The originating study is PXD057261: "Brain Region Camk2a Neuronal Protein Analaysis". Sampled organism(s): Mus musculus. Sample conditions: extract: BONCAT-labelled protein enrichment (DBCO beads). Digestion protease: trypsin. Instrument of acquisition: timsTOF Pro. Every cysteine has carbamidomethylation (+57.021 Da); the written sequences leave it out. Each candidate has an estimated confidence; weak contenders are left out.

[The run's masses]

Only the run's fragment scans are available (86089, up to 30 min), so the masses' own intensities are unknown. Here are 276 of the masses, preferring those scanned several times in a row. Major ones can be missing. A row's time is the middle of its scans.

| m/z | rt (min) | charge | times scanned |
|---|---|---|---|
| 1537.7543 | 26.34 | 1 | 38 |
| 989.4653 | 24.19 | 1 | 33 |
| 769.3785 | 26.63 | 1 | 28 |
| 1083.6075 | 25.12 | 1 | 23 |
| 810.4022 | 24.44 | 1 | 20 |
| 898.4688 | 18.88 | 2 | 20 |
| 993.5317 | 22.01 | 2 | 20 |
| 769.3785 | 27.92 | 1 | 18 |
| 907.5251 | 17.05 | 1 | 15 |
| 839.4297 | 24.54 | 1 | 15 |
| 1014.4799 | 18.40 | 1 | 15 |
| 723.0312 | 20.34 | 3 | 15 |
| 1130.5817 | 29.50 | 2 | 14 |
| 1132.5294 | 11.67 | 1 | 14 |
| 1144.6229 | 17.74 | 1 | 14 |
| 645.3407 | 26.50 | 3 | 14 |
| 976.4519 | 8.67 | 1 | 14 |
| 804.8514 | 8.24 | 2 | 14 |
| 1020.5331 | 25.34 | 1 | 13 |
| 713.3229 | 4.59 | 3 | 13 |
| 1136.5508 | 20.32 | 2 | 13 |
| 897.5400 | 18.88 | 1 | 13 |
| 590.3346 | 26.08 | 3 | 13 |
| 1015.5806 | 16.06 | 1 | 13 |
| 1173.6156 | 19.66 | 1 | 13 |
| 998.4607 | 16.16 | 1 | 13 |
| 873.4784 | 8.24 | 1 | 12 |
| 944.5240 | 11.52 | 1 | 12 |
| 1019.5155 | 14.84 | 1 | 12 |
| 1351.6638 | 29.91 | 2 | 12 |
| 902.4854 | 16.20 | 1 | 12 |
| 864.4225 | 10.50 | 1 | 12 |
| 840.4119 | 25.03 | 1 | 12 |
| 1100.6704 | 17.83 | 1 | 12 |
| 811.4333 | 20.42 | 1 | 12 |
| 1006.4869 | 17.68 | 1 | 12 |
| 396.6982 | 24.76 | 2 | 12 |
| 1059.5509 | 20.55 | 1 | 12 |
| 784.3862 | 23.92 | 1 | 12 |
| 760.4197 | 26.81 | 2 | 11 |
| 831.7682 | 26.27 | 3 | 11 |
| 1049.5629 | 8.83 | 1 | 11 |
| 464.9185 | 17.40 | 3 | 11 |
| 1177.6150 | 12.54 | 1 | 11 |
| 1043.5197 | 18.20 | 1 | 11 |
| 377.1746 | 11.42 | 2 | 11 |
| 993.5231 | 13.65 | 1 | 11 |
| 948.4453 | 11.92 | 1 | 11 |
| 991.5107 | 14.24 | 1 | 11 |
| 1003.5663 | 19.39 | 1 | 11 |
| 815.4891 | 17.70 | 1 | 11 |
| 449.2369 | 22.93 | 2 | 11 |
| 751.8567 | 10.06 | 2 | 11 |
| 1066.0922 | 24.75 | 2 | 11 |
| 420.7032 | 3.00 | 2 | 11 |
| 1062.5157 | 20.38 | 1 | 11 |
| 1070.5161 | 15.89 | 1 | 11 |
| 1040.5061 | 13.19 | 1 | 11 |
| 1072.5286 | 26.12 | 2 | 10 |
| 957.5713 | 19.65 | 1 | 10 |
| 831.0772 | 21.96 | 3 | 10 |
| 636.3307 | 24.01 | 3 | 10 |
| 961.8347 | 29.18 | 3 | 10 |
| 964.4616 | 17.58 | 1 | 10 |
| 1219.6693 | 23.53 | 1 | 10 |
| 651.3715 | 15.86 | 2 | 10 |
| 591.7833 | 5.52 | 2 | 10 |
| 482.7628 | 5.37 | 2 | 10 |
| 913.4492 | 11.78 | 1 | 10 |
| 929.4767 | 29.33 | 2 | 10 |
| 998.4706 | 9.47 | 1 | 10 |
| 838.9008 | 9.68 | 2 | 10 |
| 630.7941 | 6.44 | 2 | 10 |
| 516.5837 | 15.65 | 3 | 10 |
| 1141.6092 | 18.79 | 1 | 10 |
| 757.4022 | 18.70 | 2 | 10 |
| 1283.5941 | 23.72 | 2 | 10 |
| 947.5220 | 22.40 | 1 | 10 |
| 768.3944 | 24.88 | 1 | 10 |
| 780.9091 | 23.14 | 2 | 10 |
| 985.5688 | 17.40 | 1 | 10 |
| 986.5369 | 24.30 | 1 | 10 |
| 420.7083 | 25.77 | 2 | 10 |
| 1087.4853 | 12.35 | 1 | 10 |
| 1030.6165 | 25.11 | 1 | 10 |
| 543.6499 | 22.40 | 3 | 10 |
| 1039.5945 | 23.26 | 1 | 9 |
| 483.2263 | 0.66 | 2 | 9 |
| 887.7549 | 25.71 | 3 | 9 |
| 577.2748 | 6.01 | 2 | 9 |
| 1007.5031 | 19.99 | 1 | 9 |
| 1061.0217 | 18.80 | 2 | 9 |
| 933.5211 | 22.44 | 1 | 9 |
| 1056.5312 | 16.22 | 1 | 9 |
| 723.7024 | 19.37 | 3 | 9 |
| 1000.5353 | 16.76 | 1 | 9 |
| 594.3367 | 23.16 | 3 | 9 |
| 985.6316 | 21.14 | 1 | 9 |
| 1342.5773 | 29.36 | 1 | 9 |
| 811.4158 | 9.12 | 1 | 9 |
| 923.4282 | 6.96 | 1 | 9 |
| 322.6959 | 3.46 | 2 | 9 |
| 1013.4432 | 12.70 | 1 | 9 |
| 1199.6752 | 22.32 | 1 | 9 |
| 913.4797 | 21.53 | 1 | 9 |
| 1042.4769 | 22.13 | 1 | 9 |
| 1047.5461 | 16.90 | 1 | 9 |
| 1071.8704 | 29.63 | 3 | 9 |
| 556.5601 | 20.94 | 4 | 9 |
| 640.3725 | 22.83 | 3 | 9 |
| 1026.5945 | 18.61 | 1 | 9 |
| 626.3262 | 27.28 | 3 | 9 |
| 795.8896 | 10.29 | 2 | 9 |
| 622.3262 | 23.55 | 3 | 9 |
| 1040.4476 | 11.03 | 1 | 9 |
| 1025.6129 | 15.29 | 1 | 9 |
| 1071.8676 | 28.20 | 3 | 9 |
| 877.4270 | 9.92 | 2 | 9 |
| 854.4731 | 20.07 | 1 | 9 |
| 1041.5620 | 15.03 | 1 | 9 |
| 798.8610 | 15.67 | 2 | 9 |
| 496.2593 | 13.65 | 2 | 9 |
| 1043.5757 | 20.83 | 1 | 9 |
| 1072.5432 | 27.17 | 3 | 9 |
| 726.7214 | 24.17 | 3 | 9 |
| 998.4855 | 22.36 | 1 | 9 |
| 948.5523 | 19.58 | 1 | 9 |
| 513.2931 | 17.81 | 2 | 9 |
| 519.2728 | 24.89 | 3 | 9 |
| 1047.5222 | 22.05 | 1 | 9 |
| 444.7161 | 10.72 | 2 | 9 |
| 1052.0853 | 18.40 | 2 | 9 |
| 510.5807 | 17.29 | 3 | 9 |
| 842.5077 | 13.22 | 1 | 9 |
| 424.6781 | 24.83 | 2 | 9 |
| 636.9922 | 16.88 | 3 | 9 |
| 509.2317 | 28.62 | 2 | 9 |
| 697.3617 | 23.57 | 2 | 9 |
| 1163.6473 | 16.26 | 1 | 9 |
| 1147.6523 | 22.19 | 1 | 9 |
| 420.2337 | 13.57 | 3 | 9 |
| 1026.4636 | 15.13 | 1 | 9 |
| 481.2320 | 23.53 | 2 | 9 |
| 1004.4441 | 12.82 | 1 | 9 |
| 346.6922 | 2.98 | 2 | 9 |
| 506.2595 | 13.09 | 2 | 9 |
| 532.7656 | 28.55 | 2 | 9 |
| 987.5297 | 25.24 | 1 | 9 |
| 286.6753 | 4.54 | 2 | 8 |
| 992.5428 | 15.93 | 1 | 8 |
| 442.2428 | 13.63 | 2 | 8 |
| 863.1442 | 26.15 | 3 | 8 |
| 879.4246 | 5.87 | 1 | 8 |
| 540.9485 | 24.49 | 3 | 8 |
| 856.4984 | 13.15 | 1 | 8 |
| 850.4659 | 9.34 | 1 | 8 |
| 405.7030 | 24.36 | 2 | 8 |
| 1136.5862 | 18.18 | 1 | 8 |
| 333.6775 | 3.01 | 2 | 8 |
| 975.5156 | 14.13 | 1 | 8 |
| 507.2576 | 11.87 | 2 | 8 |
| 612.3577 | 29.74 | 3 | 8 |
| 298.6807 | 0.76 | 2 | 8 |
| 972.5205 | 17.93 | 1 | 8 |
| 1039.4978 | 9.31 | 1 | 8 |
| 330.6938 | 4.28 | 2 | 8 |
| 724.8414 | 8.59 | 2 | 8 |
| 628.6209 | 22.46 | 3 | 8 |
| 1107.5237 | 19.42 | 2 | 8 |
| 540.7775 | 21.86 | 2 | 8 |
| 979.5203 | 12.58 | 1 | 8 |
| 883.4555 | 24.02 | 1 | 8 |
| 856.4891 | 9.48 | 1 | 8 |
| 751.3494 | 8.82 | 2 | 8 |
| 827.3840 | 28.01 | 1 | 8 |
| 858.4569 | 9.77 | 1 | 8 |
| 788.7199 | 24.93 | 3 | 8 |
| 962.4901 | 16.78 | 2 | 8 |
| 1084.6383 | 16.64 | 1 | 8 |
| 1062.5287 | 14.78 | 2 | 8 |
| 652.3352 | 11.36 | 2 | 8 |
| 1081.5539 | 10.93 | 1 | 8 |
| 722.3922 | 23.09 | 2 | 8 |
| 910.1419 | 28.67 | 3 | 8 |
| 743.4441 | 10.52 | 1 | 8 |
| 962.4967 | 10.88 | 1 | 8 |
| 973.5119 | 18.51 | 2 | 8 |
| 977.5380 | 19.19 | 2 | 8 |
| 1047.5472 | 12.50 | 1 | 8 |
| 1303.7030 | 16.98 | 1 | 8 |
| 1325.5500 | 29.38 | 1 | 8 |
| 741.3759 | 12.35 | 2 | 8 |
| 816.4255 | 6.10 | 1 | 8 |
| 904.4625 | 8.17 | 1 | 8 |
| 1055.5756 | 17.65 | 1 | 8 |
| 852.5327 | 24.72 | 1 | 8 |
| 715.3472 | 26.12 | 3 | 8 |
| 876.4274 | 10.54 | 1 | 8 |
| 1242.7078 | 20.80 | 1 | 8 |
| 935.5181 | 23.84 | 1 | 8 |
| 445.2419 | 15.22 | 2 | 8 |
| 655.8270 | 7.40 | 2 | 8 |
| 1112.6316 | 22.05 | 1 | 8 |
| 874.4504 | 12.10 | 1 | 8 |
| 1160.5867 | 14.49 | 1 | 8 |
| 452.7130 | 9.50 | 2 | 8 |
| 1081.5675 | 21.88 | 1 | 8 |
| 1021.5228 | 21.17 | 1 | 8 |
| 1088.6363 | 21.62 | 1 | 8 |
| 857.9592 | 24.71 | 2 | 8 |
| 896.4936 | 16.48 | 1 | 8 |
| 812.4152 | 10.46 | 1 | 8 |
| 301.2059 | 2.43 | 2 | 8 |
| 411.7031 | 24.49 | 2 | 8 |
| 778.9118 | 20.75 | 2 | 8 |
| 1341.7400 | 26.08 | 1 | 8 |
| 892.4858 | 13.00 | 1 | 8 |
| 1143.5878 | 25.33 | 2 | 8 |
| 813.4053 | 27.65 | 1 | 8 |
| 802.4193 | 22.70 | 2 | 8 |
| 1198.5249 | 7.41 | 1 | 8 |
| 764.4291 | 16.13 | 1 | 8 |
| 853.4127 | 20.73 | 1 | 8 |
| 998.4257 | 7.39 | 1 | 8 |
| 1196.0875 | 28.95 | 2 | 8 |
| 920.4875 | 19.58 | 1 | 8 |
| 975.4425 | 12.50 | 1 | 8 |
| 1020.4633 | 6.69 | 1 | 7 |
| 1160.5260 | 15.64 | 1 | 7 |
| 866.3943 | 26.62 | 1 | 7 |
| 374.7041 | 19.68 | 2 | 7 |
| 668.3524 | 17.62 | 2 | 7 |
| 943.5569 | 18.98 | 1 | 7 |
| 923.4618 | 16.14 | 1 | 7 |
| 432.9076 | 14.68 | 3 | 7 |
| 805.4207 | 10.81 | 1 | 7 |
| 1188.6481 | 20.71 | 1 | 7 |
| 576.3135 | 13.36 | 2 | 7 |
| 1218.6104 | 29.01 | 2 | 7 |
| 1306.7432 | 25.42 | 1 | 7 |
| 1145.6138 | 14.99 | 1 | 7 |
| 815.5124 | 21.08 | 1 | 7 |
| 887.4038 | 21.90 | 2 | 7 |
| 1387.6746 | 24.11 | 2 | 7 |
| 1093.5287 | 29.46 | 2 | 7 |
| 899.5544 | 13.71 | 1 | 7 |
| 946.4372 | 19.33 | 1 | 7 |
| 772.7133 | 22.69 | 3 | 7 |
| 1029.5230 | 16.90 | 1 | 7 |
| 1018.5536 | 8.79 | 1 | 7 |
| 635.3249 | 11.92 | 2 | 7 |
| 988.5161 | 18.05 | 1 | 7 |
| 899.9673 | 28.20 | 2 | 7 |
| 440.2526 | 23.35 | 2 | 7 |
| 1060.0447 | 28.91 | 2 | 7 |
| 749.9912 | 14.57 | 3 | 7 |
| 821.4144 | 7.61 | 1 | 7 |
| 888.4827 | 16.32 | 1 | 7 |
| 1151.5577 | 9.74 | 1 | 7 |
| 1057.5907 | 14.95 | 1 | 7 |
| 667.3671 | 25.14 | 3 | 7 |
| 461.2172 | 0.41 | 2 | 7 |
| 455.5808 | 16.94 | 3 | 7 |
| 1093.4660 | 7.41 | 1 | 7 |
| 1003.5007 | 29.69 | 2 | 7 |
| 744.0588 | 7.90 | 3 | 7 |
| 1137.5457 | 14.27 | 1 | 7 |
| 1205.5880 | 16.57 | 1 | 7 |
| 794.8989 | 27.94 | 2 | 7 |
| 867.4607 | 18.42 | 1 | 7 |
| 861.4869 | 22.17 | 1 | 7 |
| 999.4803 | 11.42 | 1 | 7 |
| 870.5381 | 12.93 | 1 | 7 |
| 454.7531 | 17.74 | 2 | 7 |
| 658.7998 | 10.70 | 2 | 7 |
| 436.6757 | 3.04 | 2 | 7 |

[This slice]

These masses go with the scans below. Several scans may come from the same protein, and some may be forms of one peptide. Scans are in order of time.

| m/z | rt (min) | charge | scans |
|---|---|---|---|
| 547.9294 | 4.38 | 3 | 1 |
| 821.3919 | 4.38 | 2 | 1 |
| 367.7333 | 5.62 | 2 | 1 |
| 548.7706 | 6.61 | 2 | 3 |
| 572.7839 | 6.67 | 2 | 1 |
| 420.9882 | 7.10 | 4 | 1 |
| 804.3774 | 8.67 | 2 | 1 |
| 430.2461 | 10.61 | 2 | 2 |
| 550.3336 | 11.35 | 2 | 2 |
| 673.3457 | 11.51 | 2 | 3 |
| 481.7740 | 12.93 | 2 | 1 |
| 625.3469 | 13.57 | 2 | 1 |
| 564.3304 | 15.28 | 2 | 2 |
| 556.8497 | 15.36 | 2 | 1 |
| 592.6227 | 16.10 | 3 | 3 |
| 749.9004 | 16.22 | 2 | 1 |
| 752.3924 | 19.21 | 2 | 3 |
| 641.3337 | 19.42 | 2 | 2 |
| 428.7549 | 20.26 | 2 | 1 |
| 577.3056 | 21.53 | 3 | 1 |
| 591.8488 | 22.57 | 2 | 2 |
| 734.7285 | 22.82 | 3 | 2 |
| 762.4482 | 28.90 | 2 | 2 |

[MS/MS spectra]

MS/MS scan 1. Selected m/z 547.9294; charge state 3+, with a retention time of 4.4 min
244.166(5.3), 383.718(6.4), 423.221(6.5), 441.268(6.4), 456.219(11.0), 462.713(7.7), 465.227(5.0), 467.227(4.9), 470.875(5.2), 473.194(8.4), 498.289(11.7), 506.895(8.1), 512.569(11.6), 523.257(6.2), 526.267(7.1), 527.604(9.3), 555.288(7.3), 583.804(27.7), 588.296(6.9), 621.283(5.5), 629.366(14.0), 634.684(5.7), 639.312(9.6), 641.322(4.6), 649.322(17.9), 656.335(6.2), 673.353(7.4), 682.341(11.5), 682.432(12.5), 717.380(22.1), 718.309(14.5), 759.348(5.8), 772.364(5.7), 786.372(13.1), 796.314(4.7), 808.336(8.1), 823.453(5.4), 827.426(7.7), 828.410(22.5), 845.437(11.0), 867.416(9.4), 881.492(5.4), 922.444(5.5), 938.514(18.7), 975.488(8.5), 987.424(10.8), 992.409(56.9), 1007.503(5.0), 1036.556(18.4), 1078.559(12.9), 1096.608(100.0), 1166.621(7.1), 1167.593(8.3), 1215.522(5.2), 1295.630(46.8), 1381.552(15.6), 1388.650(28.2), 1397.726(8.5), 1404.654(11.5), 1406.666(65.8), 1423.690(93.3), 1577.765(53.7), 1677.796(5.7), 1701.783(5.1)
Labelled peaks:
| m/z | ion |
|---|---|
| 244.166 | y2 +PK |
| 629.366 | y6 |
| 383.718 | y7++ +H |
| 823.453 | y8 +G |
| 1166.621 | y11 +SQQ |
| 583.804 | y11++ |
| 1295.630 | y12 +E |
| 1423.690 | y13 +Q |
| 639.312 | y12-H2O++ |
| 1406.666 | y13-NH3 |
Putative IDs:
1. AM[Oxidation]QESQQGHKGEAPK: 99%
Source protein: SH3 and multiple ankyrin repeat domains protein 2 (Shank2, Q80Z38)

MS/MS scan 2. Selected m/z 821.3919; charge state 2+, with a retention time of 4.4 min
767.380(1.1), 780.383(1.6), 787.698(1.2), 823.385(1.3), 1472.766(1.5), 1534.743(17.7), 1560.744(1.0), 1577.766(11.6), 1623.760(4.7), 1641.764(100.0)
Labelled peaks:
| m/z | ion |
|---|---|
| 1641.764 | precursor |
Putative IDs:
1. AM[Oxidation]QESQQGHKGEAPK: 60%
2. anything else: 40%
Source protein: SH3 and multiple ankyrin repeat domains protein 2 (Shank2, Q80Z38), if the peptide is right

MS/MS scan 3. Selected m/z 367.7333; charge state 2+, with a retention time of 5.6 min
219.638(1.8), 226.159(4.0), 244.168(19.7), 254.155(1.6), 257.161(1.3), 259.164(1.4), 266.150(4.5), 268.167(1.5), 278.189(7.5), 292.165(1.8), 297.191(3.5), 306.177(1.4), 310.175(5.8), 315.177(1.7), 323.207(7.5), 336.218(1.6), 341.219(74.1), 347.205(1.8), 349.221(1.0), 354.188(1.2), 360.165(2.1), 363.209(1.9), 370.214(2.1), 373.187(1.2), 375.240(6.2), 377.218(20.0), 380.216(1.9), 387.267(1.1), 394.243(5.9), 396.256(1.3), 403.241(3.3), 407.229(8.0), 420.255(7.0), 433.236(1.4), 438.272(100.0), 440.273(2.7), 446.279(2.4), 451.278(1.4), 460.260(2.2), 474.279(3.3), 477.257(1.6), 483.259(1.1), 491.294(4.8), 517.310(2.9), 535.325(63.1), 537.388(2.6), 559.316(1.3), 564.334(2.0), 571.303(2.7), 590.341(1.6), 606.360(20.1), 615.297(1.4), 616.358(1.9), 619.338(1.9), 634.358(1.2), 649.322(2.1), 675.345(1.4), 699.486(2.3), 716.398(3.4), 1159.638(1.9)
Labelled peaks:
| m/z | ion |
|---|---|
| 244.168 | y2 +PK |
| 341.219 | y3 +P |
| 438.272 | y4 +P |
| 219.638 | y4++ |
| 535.325 | y5 +P |
| 268.167 | y5++ |
| 606.360 | y6 +A |
| 297.191 | b3 +KAP |
| 394.243 | b4 +P |
| 491.294 | b5 +P |
| 323.207 | y3-H2O |
| 377.218 | b4-NH3 |
| 474.279 | b5-NH3 |
| 266.150 | int(APP) |
| 292.165 | int(PPP) |
Putative IDs:
1. KAPPPPK: 98%
Source protein: SH3 and multiple ankyrin repeat domains protein 2 (Shank2, Q80Z38)

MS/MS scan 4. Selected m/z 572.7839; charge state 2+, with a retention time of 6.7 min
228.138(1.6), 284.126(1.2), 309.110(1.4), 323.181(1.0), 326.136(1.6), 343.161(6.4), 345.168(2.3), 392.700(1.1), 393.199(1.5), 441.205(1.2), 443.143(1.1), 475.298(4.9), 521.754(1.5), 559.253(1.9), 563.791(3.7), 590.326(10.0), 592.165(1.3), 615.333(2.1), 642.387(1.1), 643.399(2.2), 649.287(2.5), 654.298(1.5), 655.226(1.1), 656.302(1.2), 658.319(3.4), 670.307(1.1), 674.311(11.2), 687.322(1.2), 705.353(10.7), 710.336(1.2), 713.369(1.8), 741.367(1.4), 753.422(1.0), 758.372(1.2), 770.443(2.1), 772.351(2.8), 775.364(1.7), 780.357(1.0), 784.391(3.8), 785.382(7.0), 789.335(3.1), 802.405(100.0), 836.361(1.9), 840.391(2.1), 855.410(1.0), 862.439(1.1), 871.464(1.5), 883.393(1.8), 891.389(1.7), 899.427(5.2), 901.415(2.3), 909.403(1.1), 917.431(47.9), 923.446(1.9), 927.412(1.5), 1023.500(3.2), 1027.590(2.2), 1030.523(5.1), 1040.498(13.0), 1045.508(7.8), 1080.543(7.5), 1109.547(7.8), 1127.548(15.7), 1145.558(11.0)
Labelled peaks:
| m/z | ion |
|---|---|
| 475.298 | y4 |
| 590.326 | y5 +D |
| 705.353 | y6 +D |
| 802.405 | y7 +P |
| 917.431 | y8 +D |
| 1030.523 | y9 +L |
| 343.161 | b3 +NLD |
| 784.391 | y7-H2O |
| 785.382 | y7-NH3 |
| 392.700 | y7-H2O++ |
| 899.427 | y8-H2O |
| 326.136 | b3-NH3 |
| 443.143 | int(DPDD) |
| 656.302 | int(PDDTAR) |
Putative IDs:
1. NLDPDDTARK: 99%
Source protein: SH3 and multiple ankyrin repeat domains protein 2 (Shank2, Q80Z38)

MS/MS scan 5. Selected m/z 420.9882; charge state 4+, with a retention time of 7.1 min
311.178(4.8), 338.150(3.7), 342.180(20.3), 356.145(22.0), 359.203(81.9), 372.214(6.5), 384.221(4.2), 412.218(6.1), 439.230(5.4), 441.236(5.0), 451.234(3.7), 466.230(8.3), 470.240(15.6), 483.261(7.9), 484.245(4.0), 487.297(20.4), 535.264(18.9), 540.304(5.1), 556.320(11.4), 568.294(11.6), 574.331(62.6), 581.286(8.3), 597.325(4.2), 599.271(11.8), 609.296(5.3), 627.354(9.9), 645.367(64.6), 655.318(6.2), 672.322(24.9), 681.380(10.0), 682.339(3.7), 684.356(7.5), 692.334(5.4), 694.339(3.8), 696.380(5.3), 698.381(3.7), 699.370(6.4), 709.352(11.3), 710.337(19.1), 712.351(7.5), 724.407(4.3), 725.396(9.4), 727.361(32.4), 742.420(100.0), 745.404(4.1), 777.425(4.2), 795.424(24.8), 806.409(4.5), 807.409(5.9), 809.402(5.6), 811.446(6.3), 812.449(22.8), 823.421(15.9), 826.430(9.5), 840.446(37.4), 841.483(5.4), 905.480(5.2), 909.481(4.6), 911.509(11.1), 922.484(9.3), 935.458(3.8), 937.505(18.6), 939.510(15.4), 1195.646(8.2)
Labelled peaks:
| m/z | ion |
|---|---|
| 359.203 | y3 +PSR |
| 487.297 | y4 +K |
| 574.331 | y5 +S |
| 645.367 | y6 +A |
| 742.420 | y7 +P |
| 841.483 | y8 +V |
| 727.361 | b6 |
| 840.446 | b7 +I |
| 939.510 | b8 +V |
| 342.180 | y3-NH3 |
| 556.320 | y5-H2O |
| 627.354 | y6-H2O |
| 724.407 | y7-H2O |
| 725.396 | y7-NH3 |
| 581.286 | b5-NH3 |
| 709.352 | b6-H2O |
| 710.337 | b6-NH3 |
| 823.421 | b7-NH3 |
| 922.484 | b8-NH3 |
| 745.404 | b14-NH3++ |
| 699.370 | a6 |
| 812.449 | a7 |
| 356.145 | int(PEE) |
| 384.221 | int(PASK) |
| 568.294 | int(PEEIV) |
Putative IDs:
1. KDKPEEIVPASKPSR: 99%
Source protein: SH3 and multiple ankyrin repeat domains protein 2 (Shank2, Q80Z38)

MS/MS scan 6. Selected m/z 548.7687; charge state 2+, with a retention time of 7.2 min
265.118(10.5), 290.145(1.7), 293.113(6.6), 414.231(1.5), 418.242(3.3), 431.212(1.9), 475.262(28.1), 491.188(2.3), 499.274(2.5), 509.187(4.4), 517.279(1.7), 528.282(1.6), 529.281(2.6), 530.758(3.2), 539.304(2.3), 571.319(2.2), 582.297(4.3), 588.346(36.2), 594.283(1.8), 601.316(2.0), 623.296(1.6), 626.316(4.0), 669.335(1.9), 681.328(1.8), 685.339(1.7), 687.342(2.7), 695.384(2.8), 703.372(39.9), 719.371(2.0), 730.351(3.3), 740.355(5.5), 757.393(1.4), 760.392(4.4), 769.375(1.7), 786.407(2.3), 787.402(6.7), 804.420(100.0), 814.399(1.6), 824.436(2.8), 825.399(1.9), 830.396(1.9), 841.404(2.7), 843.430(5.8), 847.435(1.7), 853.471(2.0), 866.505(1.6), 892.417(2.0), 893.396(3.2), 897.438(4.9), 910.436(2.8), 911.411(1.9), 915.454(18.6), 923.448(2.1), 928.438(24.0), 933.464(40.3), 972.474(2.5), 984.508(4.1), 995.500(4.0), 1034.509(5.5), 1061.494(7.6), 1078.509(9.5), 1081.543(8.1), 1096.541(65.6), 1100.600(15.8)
Labelled peaks:
| m/z | ion |
|---|---|
| 290.145 | y2 +DR |
| 418.242 | y3 +K |
| 475.262 | y4 +G |
| 588.346 | y5 +L |
| 703.372 | y6 +D |
| 804.420 | y7 +T |
| 933.464 | y8 +E |
| 293.113 | b2 +YE |
| 509.187 | b4 +TD |
| 571.319 | y5-NH3 |
| 786.407 | y7-H2O |
| 915.454 | y8-H2O |
| 265.118 | a2 |
| 414.231 | int(DLGK) |
Putative IDs:
1. YETDLGKDR: 99%
Source protein: SH3 and multiple ankyrin repeat domains protein 2 (Shank2, Q80Z38)

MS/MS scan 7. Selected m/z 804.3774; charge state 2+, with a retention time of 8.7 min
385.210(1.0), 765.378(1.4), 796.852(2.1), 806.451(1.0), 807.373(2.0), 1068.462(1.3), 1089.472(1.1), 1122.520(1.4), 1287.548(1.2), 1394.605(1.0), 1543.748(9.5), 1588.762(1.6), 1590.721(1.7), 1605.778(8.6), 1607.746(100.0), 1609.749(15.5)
Labelled peaks:
| m/z | ion |
|---|---|
| 1394.605 | y12 |
| 1089.472 | b9 |
| 1287.548 | b11-H2O |
| 1607.746 | precursor |
Putative IDs:
1. RGQM[Oxidation]PENPYSEVGK: 60%
2. anything else: 40%
Source protein: SH3 and multiple ankyrin repeat domains protein 2 (Shank2, Q80Z38), if the peptide is right

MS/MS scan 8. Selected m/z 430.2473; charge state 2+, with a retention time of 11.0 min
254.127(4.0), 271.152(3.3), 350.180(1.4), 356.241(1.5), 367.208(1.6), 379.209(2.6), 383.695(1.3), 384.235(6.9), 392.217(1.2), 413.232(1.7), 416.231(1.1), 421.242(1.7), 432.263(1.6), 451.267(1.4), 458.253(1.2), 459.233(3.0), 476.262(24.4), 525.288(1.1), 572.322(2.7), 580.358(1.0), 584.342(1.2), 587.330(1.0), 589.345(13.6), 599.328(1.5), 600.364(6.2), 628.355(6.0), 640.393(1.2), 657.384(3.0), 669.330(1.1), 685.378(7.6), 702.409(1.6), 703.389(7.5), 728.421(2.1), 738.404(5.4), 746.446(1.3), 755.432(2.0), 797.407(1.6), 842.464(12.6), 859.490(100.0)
Labelled peaks:
| m/z | ion |
|---|---|
| 379.209 | y3 +FGR |
| 476.262 | y4 +P |
| 589.345 | y5 +L |
| 271.152 | b2 +NR |
| 384.235 | b3 +L |
| 628.355 | b5 +PF |
| 685.378 | b6 +G |
| 458.253 | y4-H2O |
| 459.233 | y4-NH3 |
| 572.322 | y5-NH3 |
| 728.421 | y6-NH3 |
| 254.127 | b2-NH3 |
| 367.208 | b3-NH3 |
| 356.241 | a3 |
| 600.364 | a5 |
| 657.384 | a6 |
| 421.242 | precursor-H2O++ |
| 859.490 | precursor |
Putative IDs:
1. NRLPFGR: 99%
Source protein: Tubulin--tyrosine ligase (Ttl, P38585)

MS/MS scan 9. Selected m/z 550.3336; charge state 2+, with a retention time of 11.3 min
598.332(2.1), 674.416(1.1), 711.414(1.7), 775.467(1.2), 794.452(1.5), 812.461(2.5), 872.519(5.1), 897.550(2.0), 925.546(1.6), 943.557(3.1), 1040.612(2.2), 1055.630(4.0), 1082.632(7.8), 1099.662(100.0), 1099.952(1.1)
Labelled peaks:
| m/z | ion |
|---|---|
| 674.416 | y6 |
| 775.467 | y7 +T |
| 872.519 | y8 +P |
| 943.557 | y9 +A |
| 598.332 | b6 |
| 711.414 | b7 +L |
| 812.461 | b8 +T |
| 925.546 | b9 +L |
| 794.452 | b8-H2O |
| 897.550 | a9 |
| 1099.662 | precursor |
Putative IDs:
1. RAPTTALTLR: 90%
Source protein: SH3 and multiple ankyrin repeat domains protein 2 (Shank2, Q80Z38)

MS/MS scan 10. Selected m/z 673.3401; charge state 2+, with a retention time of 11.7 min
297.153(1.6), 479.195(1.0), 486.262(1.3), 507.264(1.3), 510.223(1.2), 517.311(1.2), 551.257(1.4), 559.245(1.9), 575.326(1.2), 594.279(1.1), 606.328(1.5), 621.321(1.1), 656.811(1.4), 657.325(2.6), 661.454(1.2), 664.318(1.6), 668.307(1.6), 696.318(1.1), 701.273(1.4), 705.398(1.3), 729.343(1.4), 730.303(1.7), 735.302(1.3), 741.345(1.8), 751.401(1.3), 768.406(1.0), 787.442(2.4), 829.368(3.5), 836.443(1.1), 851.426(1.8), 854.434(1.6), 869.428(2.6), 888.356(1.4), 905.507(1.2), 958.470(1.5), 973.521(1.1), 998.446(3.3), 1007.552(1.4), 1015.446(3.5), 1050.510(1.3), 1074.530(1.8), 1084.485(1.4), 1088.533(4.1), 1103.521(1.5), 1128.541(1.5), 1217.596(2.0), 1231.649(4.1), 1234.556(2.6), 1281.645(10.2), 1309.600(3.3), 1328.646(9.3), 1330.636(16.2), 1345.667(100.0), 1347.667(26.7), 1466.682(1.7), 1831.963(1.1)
Labelled peaks:
| m/z | ion |
|---|---|
| 517.311 | y4 |
| 787.442 | y7 +GNV |
| 973.521 | y9 +GE |
| 1088.533 | y10 +D |
| 1217.596 | y11 +E |
| 559.245 | b5 |
| 730.303 | b7 +GN |
| 829.368 | b8 +V |
| 1015.446 | b9 +W |
| 1128.541 | b10 +I |
Putative IDs:
1. KEDGEGNVWIAK: 90%
Source protein: Tubulin--tyrosine ligase (Ttl, P38585)

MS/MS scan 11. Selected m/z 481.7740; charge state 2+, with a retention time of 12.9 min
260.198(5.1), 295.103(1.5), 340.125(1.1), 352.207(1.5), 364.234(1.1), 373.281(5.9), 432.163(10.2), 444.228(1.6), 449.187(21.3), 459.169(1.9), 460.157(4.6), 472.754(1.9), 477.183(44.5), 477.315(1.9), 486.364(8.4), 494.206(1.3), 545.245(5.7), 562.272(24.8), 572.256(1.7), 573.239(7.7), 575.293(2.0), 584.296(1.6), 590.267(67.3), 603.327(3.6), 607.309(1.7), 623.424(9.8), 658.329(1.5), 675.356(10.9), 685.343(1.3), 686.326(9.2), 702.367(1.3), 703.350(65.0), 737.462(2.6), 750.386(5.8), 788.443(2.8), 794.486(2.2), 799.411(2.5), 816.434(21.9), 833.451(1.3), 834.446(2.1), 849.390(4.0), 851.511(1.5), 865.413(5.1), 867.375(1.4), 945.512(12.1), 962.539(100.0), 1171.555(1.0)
Labelled peaks:
| m/z | ion |
|---|---|
| 260.198 | y2 +LK |
| 373.281 | y3 +I |
| 486.364 | y4 +L |
| 623.424 | y5 +H |
| 737.462 | y6 +N |
| 794.486 | y7 +G |
| 851.511 | y8 +G |
| 340.125 | b4 |
| 477.183 | b5 +H |
| 590.267 | b6 +L |
| 703.350 | b7 +I |
| 816.434 | b8 +L |
| 459.169 | b5-H2O |
| 460.157 | b5-NH3 |
| 572.256 | b6-H2O |
| 573.239 | b6-NH3 |
| 685.343 | b7-H2O |
| 686.326 | b7-NH3 |
| 799.411 | b8-NH3 |
| 449.187 | a5 |
| 562.272 | a6 |
| 675.356 | a7 |
| 788.443 | a8 |
| 962.539 | precursor |
| 364.234 | int(HLI) |
| 477.315 | int(HLIL) |
Putative IDs:
1. [Gln->pyro-Glu]-QGGNHLILK: 99%
Source protein: SH3 and multiple ankyrin repeat domains protein 2 (Shank2, Q80Z38)

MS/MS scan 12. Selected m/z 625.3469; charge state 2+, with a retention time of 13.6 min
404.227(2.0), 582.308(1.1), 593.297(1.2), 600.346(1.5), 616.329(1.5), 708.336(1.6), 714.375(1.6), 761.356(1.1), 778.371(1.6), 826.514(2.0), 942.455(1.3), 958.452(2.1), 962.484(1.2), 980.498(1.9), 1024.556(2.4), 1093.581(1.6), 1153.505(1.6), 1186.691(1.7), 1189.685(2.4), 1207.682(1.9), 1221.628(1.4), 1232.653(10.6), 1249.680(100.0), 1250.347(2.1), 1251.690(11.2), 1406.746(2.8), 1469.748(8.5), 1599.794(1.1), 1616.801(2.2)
Labelled peaks:
| m/z | ion |
|---|---|
| 980.498 | y8 |
| 1093.581 | y9 +I |
| 593.297 | b4 |
| 778.371 | b6 +NA |
| 962.484 | b8 +LA |
| 616.329 | precursor-H2O++ |
| 1249.680 | precursor |
Putative IDs:
1. RIYCNALALR: 90%
Source protein: DIS3-like exonuclease 2 (Dis3l2, Q8CI75)

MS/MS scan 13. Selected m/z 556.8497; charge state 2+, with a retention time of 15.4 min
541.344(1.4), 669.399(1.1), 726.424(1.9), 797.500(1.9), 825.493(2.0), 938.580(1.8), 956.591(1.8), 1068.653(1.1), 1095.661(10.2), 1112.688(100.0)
Labelled peaks:
| m/z | ion |
|---|---|
| 956.591 | y9 |
| 541.344 | b5 |
| 669.399 | b6 +Q |
| 726.424 | b7 +G |
| 825.493 | b8 +V |
| 938.580 | b9 +L |
| 797.500 | a8 |
| 1112.688 | precursor |
Putative IDs:
1. RGTLIQGVLR: 90%
Source protein: DIS3-like exonuclease 2 (Dis3l2, Q8CI75)

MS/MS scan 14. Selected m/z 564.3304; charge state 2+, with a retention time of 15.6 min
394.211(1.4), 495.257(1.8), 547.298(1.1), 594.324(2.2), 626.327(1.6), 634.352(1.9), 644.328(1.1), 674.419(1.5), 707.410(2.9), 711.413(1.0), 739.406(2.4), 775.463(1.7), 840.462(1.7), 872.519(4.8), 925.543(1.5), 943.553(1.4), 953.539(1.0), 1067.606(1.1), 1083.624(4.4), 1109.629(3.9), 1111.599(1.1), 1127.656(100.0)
Labelled peaks:
| m/z | ion |
|---|---|
| 674.419 | y6 |
| 775.463 | y7 +T |
| 872.519 | y8 +P |
| 943.553 | y9 +A |
| 626.327 | b6 |
| 739.406 | b7 +L |
| 840.462 | b8 +T |
| 953.539 | b9 +L |
| 925.543 | y9-H2O |
| 711.413 | a7 |
| 1127.656 | precursor |
Putative IDs:
1. [Formyl]-RAPTTALTLR: 40%
2. anything else: 60%
Source protein: SH3 and multiple ankyrin repeat domains protein 2 (Shank2, Q80Z38), if the peptide is right

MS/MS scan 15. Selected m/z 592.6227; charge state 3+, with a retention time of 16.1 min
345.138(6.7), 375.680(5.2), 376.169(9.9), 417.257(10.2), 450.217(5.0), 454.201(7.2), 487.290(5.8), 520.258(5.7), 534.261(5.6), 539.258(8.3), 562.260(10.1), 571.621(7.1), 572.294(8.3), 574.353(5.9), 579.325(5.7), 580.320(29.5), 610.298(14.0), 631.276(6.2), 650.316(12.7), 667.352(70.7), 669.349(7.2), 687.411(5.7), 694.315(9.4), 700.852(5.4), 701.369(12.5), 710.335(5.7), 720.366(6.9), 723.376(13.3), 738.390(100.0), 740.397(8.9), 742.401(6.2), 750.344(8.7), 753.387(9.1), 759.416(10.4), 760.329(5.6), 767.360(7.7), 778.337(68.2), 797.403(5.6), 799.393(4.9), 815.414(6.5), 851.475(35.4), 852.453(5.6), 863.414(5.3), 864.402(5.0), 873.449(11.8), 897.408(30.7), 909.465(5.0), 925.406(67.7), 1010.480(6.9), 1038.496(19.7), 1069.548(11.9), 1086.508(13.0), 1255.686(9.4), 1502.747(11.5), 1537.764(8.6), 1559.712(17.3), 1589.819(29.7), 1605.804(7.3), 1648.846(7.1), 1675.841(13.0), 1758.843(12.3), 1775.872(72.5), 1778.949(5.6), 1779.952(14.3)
Labelled peaks:
| m/z | ion |
|---|---|
| 417.257 | y3 +NRK |
| 580.320 | y4 +Y |
| 667.352 | y5 +S |
| 738.390 | y6 +A |
| 851.475 | y7 +L |
| 778.337 | b6 |
| 925.406 | b7 +F |
| 1038.496 | b8 +L |
| 760.329 | b6-H2O |
| 454.201 | b7-H2O++ |
| 750.344 | a6 |
| 897.408 | a7 |
| 1775.872 | precursor |
| 562.260 | int(EREF) |
Putative IDs:
1. TDEREFFLASYNRK: 90%
Source protein: Tubulin--tyrosine ligase (Ttl, P38585)

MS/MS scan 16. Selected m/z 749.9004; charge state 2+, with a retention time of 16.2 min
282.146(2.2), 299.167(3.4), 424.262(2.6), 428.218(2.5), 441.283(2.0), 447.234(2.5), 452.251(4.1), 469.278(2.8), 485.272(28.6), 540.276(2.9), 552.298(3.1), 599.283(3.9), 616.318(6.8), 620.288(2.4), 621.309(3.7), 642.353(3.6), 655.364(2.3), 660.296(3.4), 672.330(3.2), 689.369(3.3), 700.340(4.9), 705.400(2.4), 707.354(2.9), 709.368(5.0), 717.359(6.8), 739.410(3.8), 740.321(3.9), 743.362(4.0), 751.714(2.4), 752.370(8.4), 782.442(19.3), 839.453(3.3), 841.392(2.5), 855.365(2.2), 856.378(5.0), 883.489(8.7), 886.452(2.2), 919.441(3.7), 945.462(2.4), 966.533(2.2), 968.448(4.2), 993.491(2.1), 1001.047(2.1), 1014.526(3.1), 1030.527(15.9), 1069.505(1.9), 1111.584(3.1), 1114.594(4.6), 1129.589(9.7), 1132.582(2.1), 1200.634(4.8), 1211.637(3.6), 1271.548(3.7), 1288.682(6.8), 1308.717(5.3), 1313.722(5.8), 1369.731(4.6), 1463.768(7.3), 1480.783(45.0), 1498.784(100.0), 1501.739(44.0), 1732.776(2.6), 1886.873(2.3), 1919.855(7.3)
Labelled peaks:
| m/z | ion |
|---|---|
| 485.272 | y5 |
| 782.442 | y8 +PTV |
| 883.489 | y9 +T |
| 1030.527 | y10 +M[Oxidation] |
| 1129.589 | y11 +V |
| 1200.634 | y12 +A |
| 1313.722 | y13 +I |
| 299.167 | b3 +QGI |
| 469.278 | b5 +AV |
| 616.318 | b6 +M[Oxidation] |
| 717.359 | b7 +T |
| 1014.526 | b10 +PTV |
| 1111.584 | b11 +P |
| 966.533 | y10-CH4SO |
| 282.146 | b3-NH3 |
| 452.251 | b5-NH3 |
| 599.283 | b6-NH3 |
| 700.340 | b7-NH3 |
| 441.283 | a5 |
| 689.369 | a7 |
Putative IDs:
1. QGIAVM[Oxidation]TPTVPGSPK: 99%
Source protein: SH3 and multiple ankyrin repeat domains protein 2 (Shank2, Q80Z38)

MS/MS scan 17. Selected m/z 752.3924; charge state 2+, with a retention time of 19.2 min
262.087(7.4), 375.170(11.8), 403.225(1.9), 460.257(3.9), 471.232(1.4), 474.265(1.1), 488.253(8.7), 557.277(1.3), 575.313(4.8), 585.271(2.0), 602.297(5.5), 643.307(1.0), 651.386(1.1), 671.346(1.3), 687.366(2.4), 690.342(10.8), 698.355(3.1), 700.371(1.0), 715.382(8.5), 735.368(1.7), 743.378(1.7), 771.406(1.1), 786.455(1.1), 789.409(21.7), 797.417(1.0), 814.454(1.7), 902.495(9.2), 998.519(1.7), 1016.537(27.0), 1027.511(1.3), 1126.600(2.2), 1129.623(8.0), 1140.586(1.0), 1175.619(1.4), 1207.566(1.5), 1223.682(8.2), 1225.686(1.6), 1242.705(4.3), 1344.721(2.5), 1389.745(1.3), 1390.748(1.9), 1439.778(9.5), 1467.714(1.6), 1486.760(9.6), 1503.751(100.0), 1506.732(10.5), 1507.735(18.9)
Labelled peaks:
| m/z | ion |
|---|---|
| 403.225 | y3 +QQK |
| 474.265 | y4 +A |
| 575.313 | y5 +T |
| 690.342 | y6 +D |
| 789.409 | y7 +V |
| 902.495 | y8 +I |
| 1016.537 | y9 +N |
| 1129.623 | y10 +I |
| 1242.705 | y11 +L |
| 1389.745 | y12 +M[Oxidation] |
| 262.087 | b2 +NM[Oxidation] |
| 375.170 | b3 +L |
| 488.253 | b4 +I |
| 602.297 | b5 +N |
| 715.382 | b6 +I |
| 814.454 | b7 +V |
| 771.406 | y7-H2O |
| 998.519 | y9-H2O |
| 1225.686 | y11-NH3 |
| 471.232 | b4-NH3 |
| 585.271 | b5-NH3 |
| 651.386 | b6-CH4SO |
| 698.355 | b6-NH3 |
| 797.417 | b7-NH3 |
| 460.257 | a4 |
| 786.455 | a7 |
| 1390.748 | y12 M+1 |
Putative IDs:
1. NM[Oxidation]LINIVDTAQQK: 99%
Source protein: SH3 and multiple ankyrin repeat domains protein 2 (Shank2, Q80Z38)

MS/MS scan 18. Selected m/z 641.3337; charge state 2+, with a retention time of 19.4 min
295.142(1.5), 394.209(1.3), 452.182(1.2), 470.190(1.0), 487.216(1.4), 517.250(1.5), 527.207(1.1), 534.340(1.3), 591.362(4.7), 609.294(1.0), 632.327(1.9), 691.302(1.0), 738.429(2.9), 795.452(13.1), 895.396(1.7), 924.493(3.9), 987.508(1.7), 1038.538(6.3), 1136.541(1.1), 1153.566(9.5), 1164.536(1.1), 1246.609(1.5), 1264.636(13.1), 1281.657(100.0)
Labelled peaks:
| m/z | ion |
|---|---|
| 534.340 | y4 |
| 591.362 | y5 +G |
| 738.429 | y6 +F |
| 795.452 | y7 +G |
| 924.493 | y8 +E |
| 1038.538 | y9 +N |
| 1153.566 | y10 +D |
| 487.216 | b4 |
| 691.302 | b6 +GF |
| 895.396 | b8 +GF |
| 1136.541 | y10-NH3 |
| 470.190 | b4-NH3 |
| 527.207 | b5-NH3 |
| 632.327 | precursor-H2O++ |
| 1281.657 | precursor |
Putative IDs:
1. KDNEGFGFVLR: 99%
Source protein: SH3 and multiple ankyrin repeat domains protein 2 (Shank2, Q80Z38)

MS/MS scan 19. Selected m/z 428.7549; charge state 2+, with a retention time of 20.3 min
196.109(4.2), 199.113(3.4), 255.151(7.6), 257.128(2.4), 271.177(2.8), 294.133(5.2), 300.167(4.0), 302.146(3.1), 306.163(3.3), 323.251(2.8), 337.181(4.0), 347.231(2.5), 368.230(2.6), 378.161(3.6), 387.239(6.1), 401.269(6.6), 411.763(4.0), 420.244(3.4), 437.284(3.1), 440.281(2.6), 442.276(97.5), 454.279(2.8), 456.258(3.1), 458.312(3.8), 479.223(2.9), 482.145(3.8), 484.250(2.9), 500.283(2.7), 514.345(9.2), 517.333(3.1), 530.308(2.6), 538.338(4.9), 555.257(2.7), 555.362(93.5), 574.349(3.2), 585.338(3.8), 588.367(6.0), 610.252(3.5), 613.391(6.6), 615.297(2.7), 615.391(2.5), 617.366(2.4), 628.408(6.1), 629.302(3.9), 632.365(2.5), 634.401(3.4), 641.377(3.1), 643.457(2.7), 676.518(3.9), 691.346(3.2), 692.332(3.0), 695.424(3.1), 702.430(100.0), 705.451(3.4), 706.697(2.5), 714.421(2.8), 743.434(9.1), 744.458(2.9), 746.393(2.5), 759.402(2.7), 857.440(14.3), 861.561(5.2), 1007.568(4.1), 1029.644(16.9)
Labelled peaks:
| m/z | ion |
|---|---|
| 442.276 | y4 |
| 555.362 | y5 +L |
| 702.430 | y6 +F |
| 302.146 | b3 +GPF |
| 585.338 | b6 +LGL |
| 368.230 | y3-NH3 |
| 538.338 | y5-NH3 |
| 420.244 | precursor-NH3++ |
Putative IDs:
1. GPFLGLPR: 98%
Source protein: SH3 and multiple ankyrin repeat domains protein 2 (Shank2, Q80Z38)

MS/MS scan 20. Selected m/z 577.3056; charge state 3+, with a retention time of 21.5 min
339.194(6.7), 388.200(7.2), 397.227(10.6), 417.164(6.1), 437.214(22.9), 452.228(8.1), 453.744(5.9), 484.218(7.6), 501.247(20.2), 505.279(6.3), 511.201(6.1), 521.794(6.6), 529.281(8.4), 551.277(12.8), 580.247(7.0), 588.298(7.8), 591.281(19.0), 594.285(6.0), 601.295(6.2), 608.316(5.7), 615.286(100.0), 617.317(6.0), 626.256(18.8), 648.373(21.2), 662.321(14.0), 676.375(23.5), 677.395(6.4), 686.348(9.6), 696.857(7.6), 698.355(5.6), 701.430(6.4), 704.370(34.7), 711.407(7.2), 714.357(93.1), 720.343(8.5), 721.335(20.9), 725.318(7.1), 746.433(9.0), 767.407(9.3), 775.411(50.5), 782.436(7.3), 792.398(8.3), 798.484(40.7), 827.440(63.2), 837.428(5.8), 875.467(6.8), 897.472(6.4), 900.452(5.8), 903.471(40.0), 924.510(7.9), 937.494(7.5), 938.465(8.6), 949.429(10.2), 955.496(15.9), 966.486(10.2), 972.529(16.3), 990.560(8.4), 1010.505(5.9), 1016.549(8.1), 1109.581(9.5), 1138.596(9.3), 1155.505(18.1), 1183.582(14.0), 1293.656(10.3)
Labelled peaks:
| m/z | ion |
|---|---|
| 501.247 | y3 +YYR |
| 615.286 | y4 +N |
| 714.357 | y5 +V |
| 827.440 | y6 +L |
| 955.496 | y7 +Q |
| 437.214 | b4 |
| 591.281 | b6 +PG |
| 704.370 | b7 +L |
| 775.411 | b8 +A |
| 903.471 | b9 +Q |
| 1016.549 | b10 +L |
| 696.857 | b13++ +VNY |
| 484.218 | y3-NH3 |
| 938.465 | y7-NH3 |
| 676.375 | a7 |
| 875.467 | a9 |
Putative IDs:
1. LGHEPGLAQLVNYYR: 99%
Source protein: Tubulin--tyrosine ligase (Ttl, P38585)

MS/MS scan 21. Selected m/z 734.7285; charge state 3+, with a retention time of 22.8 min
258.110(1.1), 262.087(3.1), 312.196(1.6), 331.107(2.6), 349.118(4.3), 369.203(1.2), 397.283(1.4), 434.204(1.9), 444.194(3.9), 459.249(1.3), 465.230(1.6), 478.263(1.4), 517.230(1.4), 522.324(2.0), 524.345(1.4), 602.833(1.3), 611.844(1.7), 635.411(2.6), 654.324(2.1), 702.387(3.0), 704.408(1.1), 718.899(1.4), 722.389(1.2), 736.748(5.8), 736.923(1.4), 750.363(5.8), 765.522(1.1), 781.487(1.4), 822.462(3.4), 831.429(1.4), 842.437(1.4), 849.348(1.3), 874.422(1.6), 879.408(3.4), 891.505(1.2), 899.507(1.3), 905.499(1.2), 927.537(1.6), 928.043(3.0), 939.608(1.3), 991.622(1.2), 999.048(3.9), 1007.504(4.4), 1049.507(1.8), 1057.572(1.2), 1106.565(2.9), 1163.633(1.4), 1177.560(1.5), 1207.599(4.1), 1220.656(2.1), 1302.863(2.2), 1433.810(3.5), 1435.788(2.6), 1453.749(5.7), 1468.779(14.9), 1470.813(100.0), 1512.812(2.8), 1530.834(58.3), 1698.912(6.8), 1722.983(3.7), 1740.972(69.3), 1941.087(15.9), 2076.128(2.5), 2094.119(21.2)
Labelled peaks:
| m/z | ion |
|---|---|
| 465.230 | y5 |
| 750.363 | y8 +PST |
| 879.408 | y9 +E |
| 1007.504 | y10 +K |
| 1106.565 | y11 +V |
| 1433.810 | y14 +TII |
| 1530.834 | y15 +P |
| 822.462 | y16++ +I |
| 1740.972 | y17 +P |
| 927.537 | y18++ +I |
| 1941.087 | y19 +S |
| 262.087 | b2 +TC |
| 349.118 | b3 +S |
| 1512.812 | y15-H2O |
| 1722.983 | y17-H2O |
| 331.107 | b3-H2O |
| 444.194 | b4-H2O |
| 654.324 | b6-H2O |
| 1435.788 | b13-NH3 |
| 524.345 | int(PTIIV) |
| 635.411 | int(PIPTII) |
| 928.043 | y18++ M+1 |
Putative IDs:
1. TCSIPIPTIIVKEPSTSSSGK: 99%
Source protein: SH3 and multiple ankyrin repeat domains protein 2 (Shank2, Q80Z38)

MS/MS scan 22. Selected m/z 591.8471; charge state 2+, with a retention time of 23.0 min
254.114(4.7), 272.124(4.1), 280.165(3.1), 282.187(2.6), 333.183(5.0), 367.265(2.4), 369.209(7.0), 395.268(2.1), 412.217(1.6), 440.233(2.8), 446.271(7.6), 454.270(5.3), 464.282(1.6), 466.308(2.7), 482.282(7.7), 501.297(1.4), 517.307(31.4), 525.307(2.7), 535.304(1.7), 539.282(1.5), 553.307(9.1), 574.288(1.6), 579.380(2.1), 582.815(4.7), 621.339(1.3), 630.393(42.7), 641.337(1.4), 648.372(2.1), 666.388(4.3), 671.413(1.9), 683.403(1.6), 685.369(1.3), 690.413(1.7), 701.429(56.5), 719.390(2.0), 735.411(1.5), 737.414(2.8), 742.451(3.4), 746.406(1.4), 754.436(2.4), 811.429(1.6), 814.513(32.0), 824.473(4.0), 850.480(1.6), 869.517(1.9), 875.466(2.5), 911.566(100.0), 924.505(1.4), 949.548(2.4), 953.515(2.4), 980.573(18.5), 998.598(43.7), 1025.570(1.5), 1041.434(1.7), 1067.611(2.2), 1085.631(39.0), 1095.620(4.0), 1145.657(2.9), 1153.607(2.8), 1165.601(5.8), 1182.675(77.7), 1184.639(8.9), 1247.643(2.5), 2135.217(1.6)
Labelled peaks:
| m/z | ion |
|---|---|
| 446.271 | y4 |
| 517.307 | y5 +A |
| 630.393 | y6 +L |
| 701.429 | y7 +A |
| 814.513 | y8 +L |
| 911.566 | y9 +P |
| 998.598 | y10 +S |
| 1085.631 | y11 +S |
| 272.124 | b3 +PSS |
| 737.414 | b8 |
| 1067.611 | y11-H2O |
| 254.114 | b3-H2O |
| 648.372 | b7-H2O |
| 1182.675 | precursor |
| 395.268 | int(PLAL) |
Putative IDs:
1. PSSPLALALSAR: 99%
Source protein: SH3 and multiple ankyrin repeat domains protein 2 (Shank2, Q80Z38)

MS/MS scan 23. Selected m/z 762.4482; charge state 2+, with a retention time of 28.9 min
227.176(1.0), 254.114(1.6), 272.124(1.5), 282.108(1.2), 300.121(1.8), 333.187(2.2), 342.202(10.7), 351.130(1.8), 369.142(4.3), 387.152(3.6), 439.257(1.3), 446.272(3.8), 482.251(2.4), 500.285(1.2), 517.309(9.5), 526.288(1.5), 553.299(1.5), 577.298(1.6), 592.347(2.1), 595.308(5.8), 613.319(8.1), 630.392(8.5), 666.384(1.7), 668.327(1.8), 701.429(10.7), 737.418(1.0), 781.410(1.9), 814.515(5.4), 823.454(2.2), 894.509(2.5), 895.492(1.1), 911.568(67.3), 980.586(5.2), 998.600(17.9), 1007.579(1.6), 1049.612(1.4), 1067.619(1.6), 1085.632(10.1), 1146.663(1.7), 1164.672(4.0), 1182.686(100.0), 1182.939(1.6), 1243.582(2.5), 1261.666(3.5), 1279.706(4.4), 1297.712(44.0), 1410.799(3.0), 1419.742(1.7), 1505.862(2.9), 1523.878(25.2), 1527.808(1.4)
Relative to scan 22, this peptide measures about 341.20 Da heavier. The peaks in common include that scan's y4, y5, y6, y7, y8, y9, y10 and y11. Shifted by that mass: that scan's b3 to 613.319 (b6 here).
Labelled peaks:
| m/z | ion |
|---|---|
| 333.187 | y3 +SAR |
| 446.272 | y4 +L |
| 517.309 | y5 +A |
| 630.392 | y6 +L |
| 701.429 | y7 +A |
| 814.515 | y8 +L |
| 911.568 | y9 +P |
| 998.600 | y10 +S |
| 1085.632 | y11 +S |
| 1182.686 | y12 +P |
| 1297.712 | y13 +D |
| 1410.799 | y14 +L |
| 227.176 | b2 +LL |
| 342.202 | b3 +D |
| 439.257 | b4 +P |
| 526.288 | b5 +S |
| 613.319 | b6 +S |
| 823.454 | b8 +PL |
| 1007.579 | b10 +AL |
| 500.285 | y5-NH3 |
| 980.586 | y10-H2O |
| 1067.619 | y11-H2O |
| 1164.672 | y12-H2O |
| 1279.706 | y13-H2O |
| 595.308 | b6-H2O |
| 1523.878 | precursor |
| 254.114 | int(PSS-H2O) |
| 272.124 | int(PSS) |
| 282.108 | int(DPS-H2O) |
| 300.121 | int(DPS) |
| 387.152 | int(DPSS) |
| 553.299 | int(PSSPLA) |
Putative IDs:
1. LLDPSSPLALALSAR: 99%
Source protein: SH3 and multiple ankyrin repeat domains protein 2 (Shank2, Q80Z38)

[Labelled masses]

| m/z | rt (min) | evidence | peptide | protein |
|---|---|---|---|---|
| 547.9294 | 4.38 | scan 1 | AM[Oxidation]QESQQGHKGEAPK | Shank2 |
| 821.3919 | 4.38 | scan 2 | AM[Oxidation]QESQQGHKGEAPK (uncertain) | Shank2, if the peptide is right |
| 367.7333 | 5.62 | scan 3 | KAPPPPK | Shank2 |
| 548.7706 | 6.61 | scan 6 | YETDLGKDR | Shank2 |
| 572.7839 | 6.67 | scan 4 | NLDPDDTARK | Shank2 |
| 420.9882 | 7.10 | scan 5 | KDKPEEIVPASKPSR | Shank2 |
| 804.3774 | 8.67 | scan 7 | RGQM[Oxidation]PENPYSEVGK (uncertain) | Shank2, if the peptide is right |
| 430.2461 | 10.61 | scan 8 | NRLPFGR | Ttl |
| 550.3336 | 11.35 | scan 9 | RAPTTALTLR | Shank2 |
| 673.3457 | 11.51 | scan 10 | KEDGEGNVWIAK | Ttl |
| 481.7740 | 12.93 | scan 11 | [Gln->pyro-Glu]-QGGNHLILK | Shank2 |
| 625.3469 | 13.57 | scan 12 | RIYCNALALR | Dis3l2 |
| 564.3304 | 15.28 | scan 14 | [Formyl]-RAPTTALTLR (only a guess) | Shank2, if the peptide is right |
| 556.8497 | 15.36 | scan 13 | RGTLIQGVLR | Dis3l2 |
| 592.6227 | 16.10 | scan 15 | TDEREFFLASYNRK | Ttl |
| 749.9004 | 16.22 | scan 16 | QGIAVM[Oxidation]TPTVPGSPK | Shank2 |
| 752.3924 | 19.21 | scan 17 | NM[Oxidation]LINIVDTAQQK | Shank2 |
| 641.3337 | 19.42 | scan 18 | KDNEGFGFVLR | Shank2 |
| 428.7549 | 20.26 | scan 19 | GPFLGLPR | Shank2 |
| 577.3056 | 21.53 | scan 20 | LGHEPGLAQLVNYYR | Ttl |
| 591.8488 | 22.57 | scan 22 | PSSPLALALSAR | Shank2 |
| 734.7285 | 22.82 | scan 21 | TCSIPIPTIIVKEPSTSSSGK | Shank2 |
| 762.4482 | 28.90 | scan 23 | LLDPSSPLALALSAR | Shank2 |

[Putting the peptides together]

- Scans 1, 3, 4, 5, 6, 9, 11, 16, 17, 18, 19, 21, 22 and 23: 14 peptides of SH3 and multiple ankyrin repeat domains protein 2 (Shank2, Q80Z38). These scans cover residues 253-263, 328-336, 343-369, 394-408, 444-466, 652-672, 834-848, 851-865, 907-915 and 922-934 of its 1476 residues. Scans 2, 7 and 14 may belong here too.
- Scans 8, 10, 15 and 20: 4 peptides of Tubulin--tyrosine ligase (Ttl, P38585). These scans cover residues 45-66 and 125-150 of its 377 residues.
- Scans 12 and 13: 2 peptides of DIS3-like exonuclease 2 (Dis3l2, Q8CI75). These scans cover residues 65-74 and 792-801 of its 870 residues.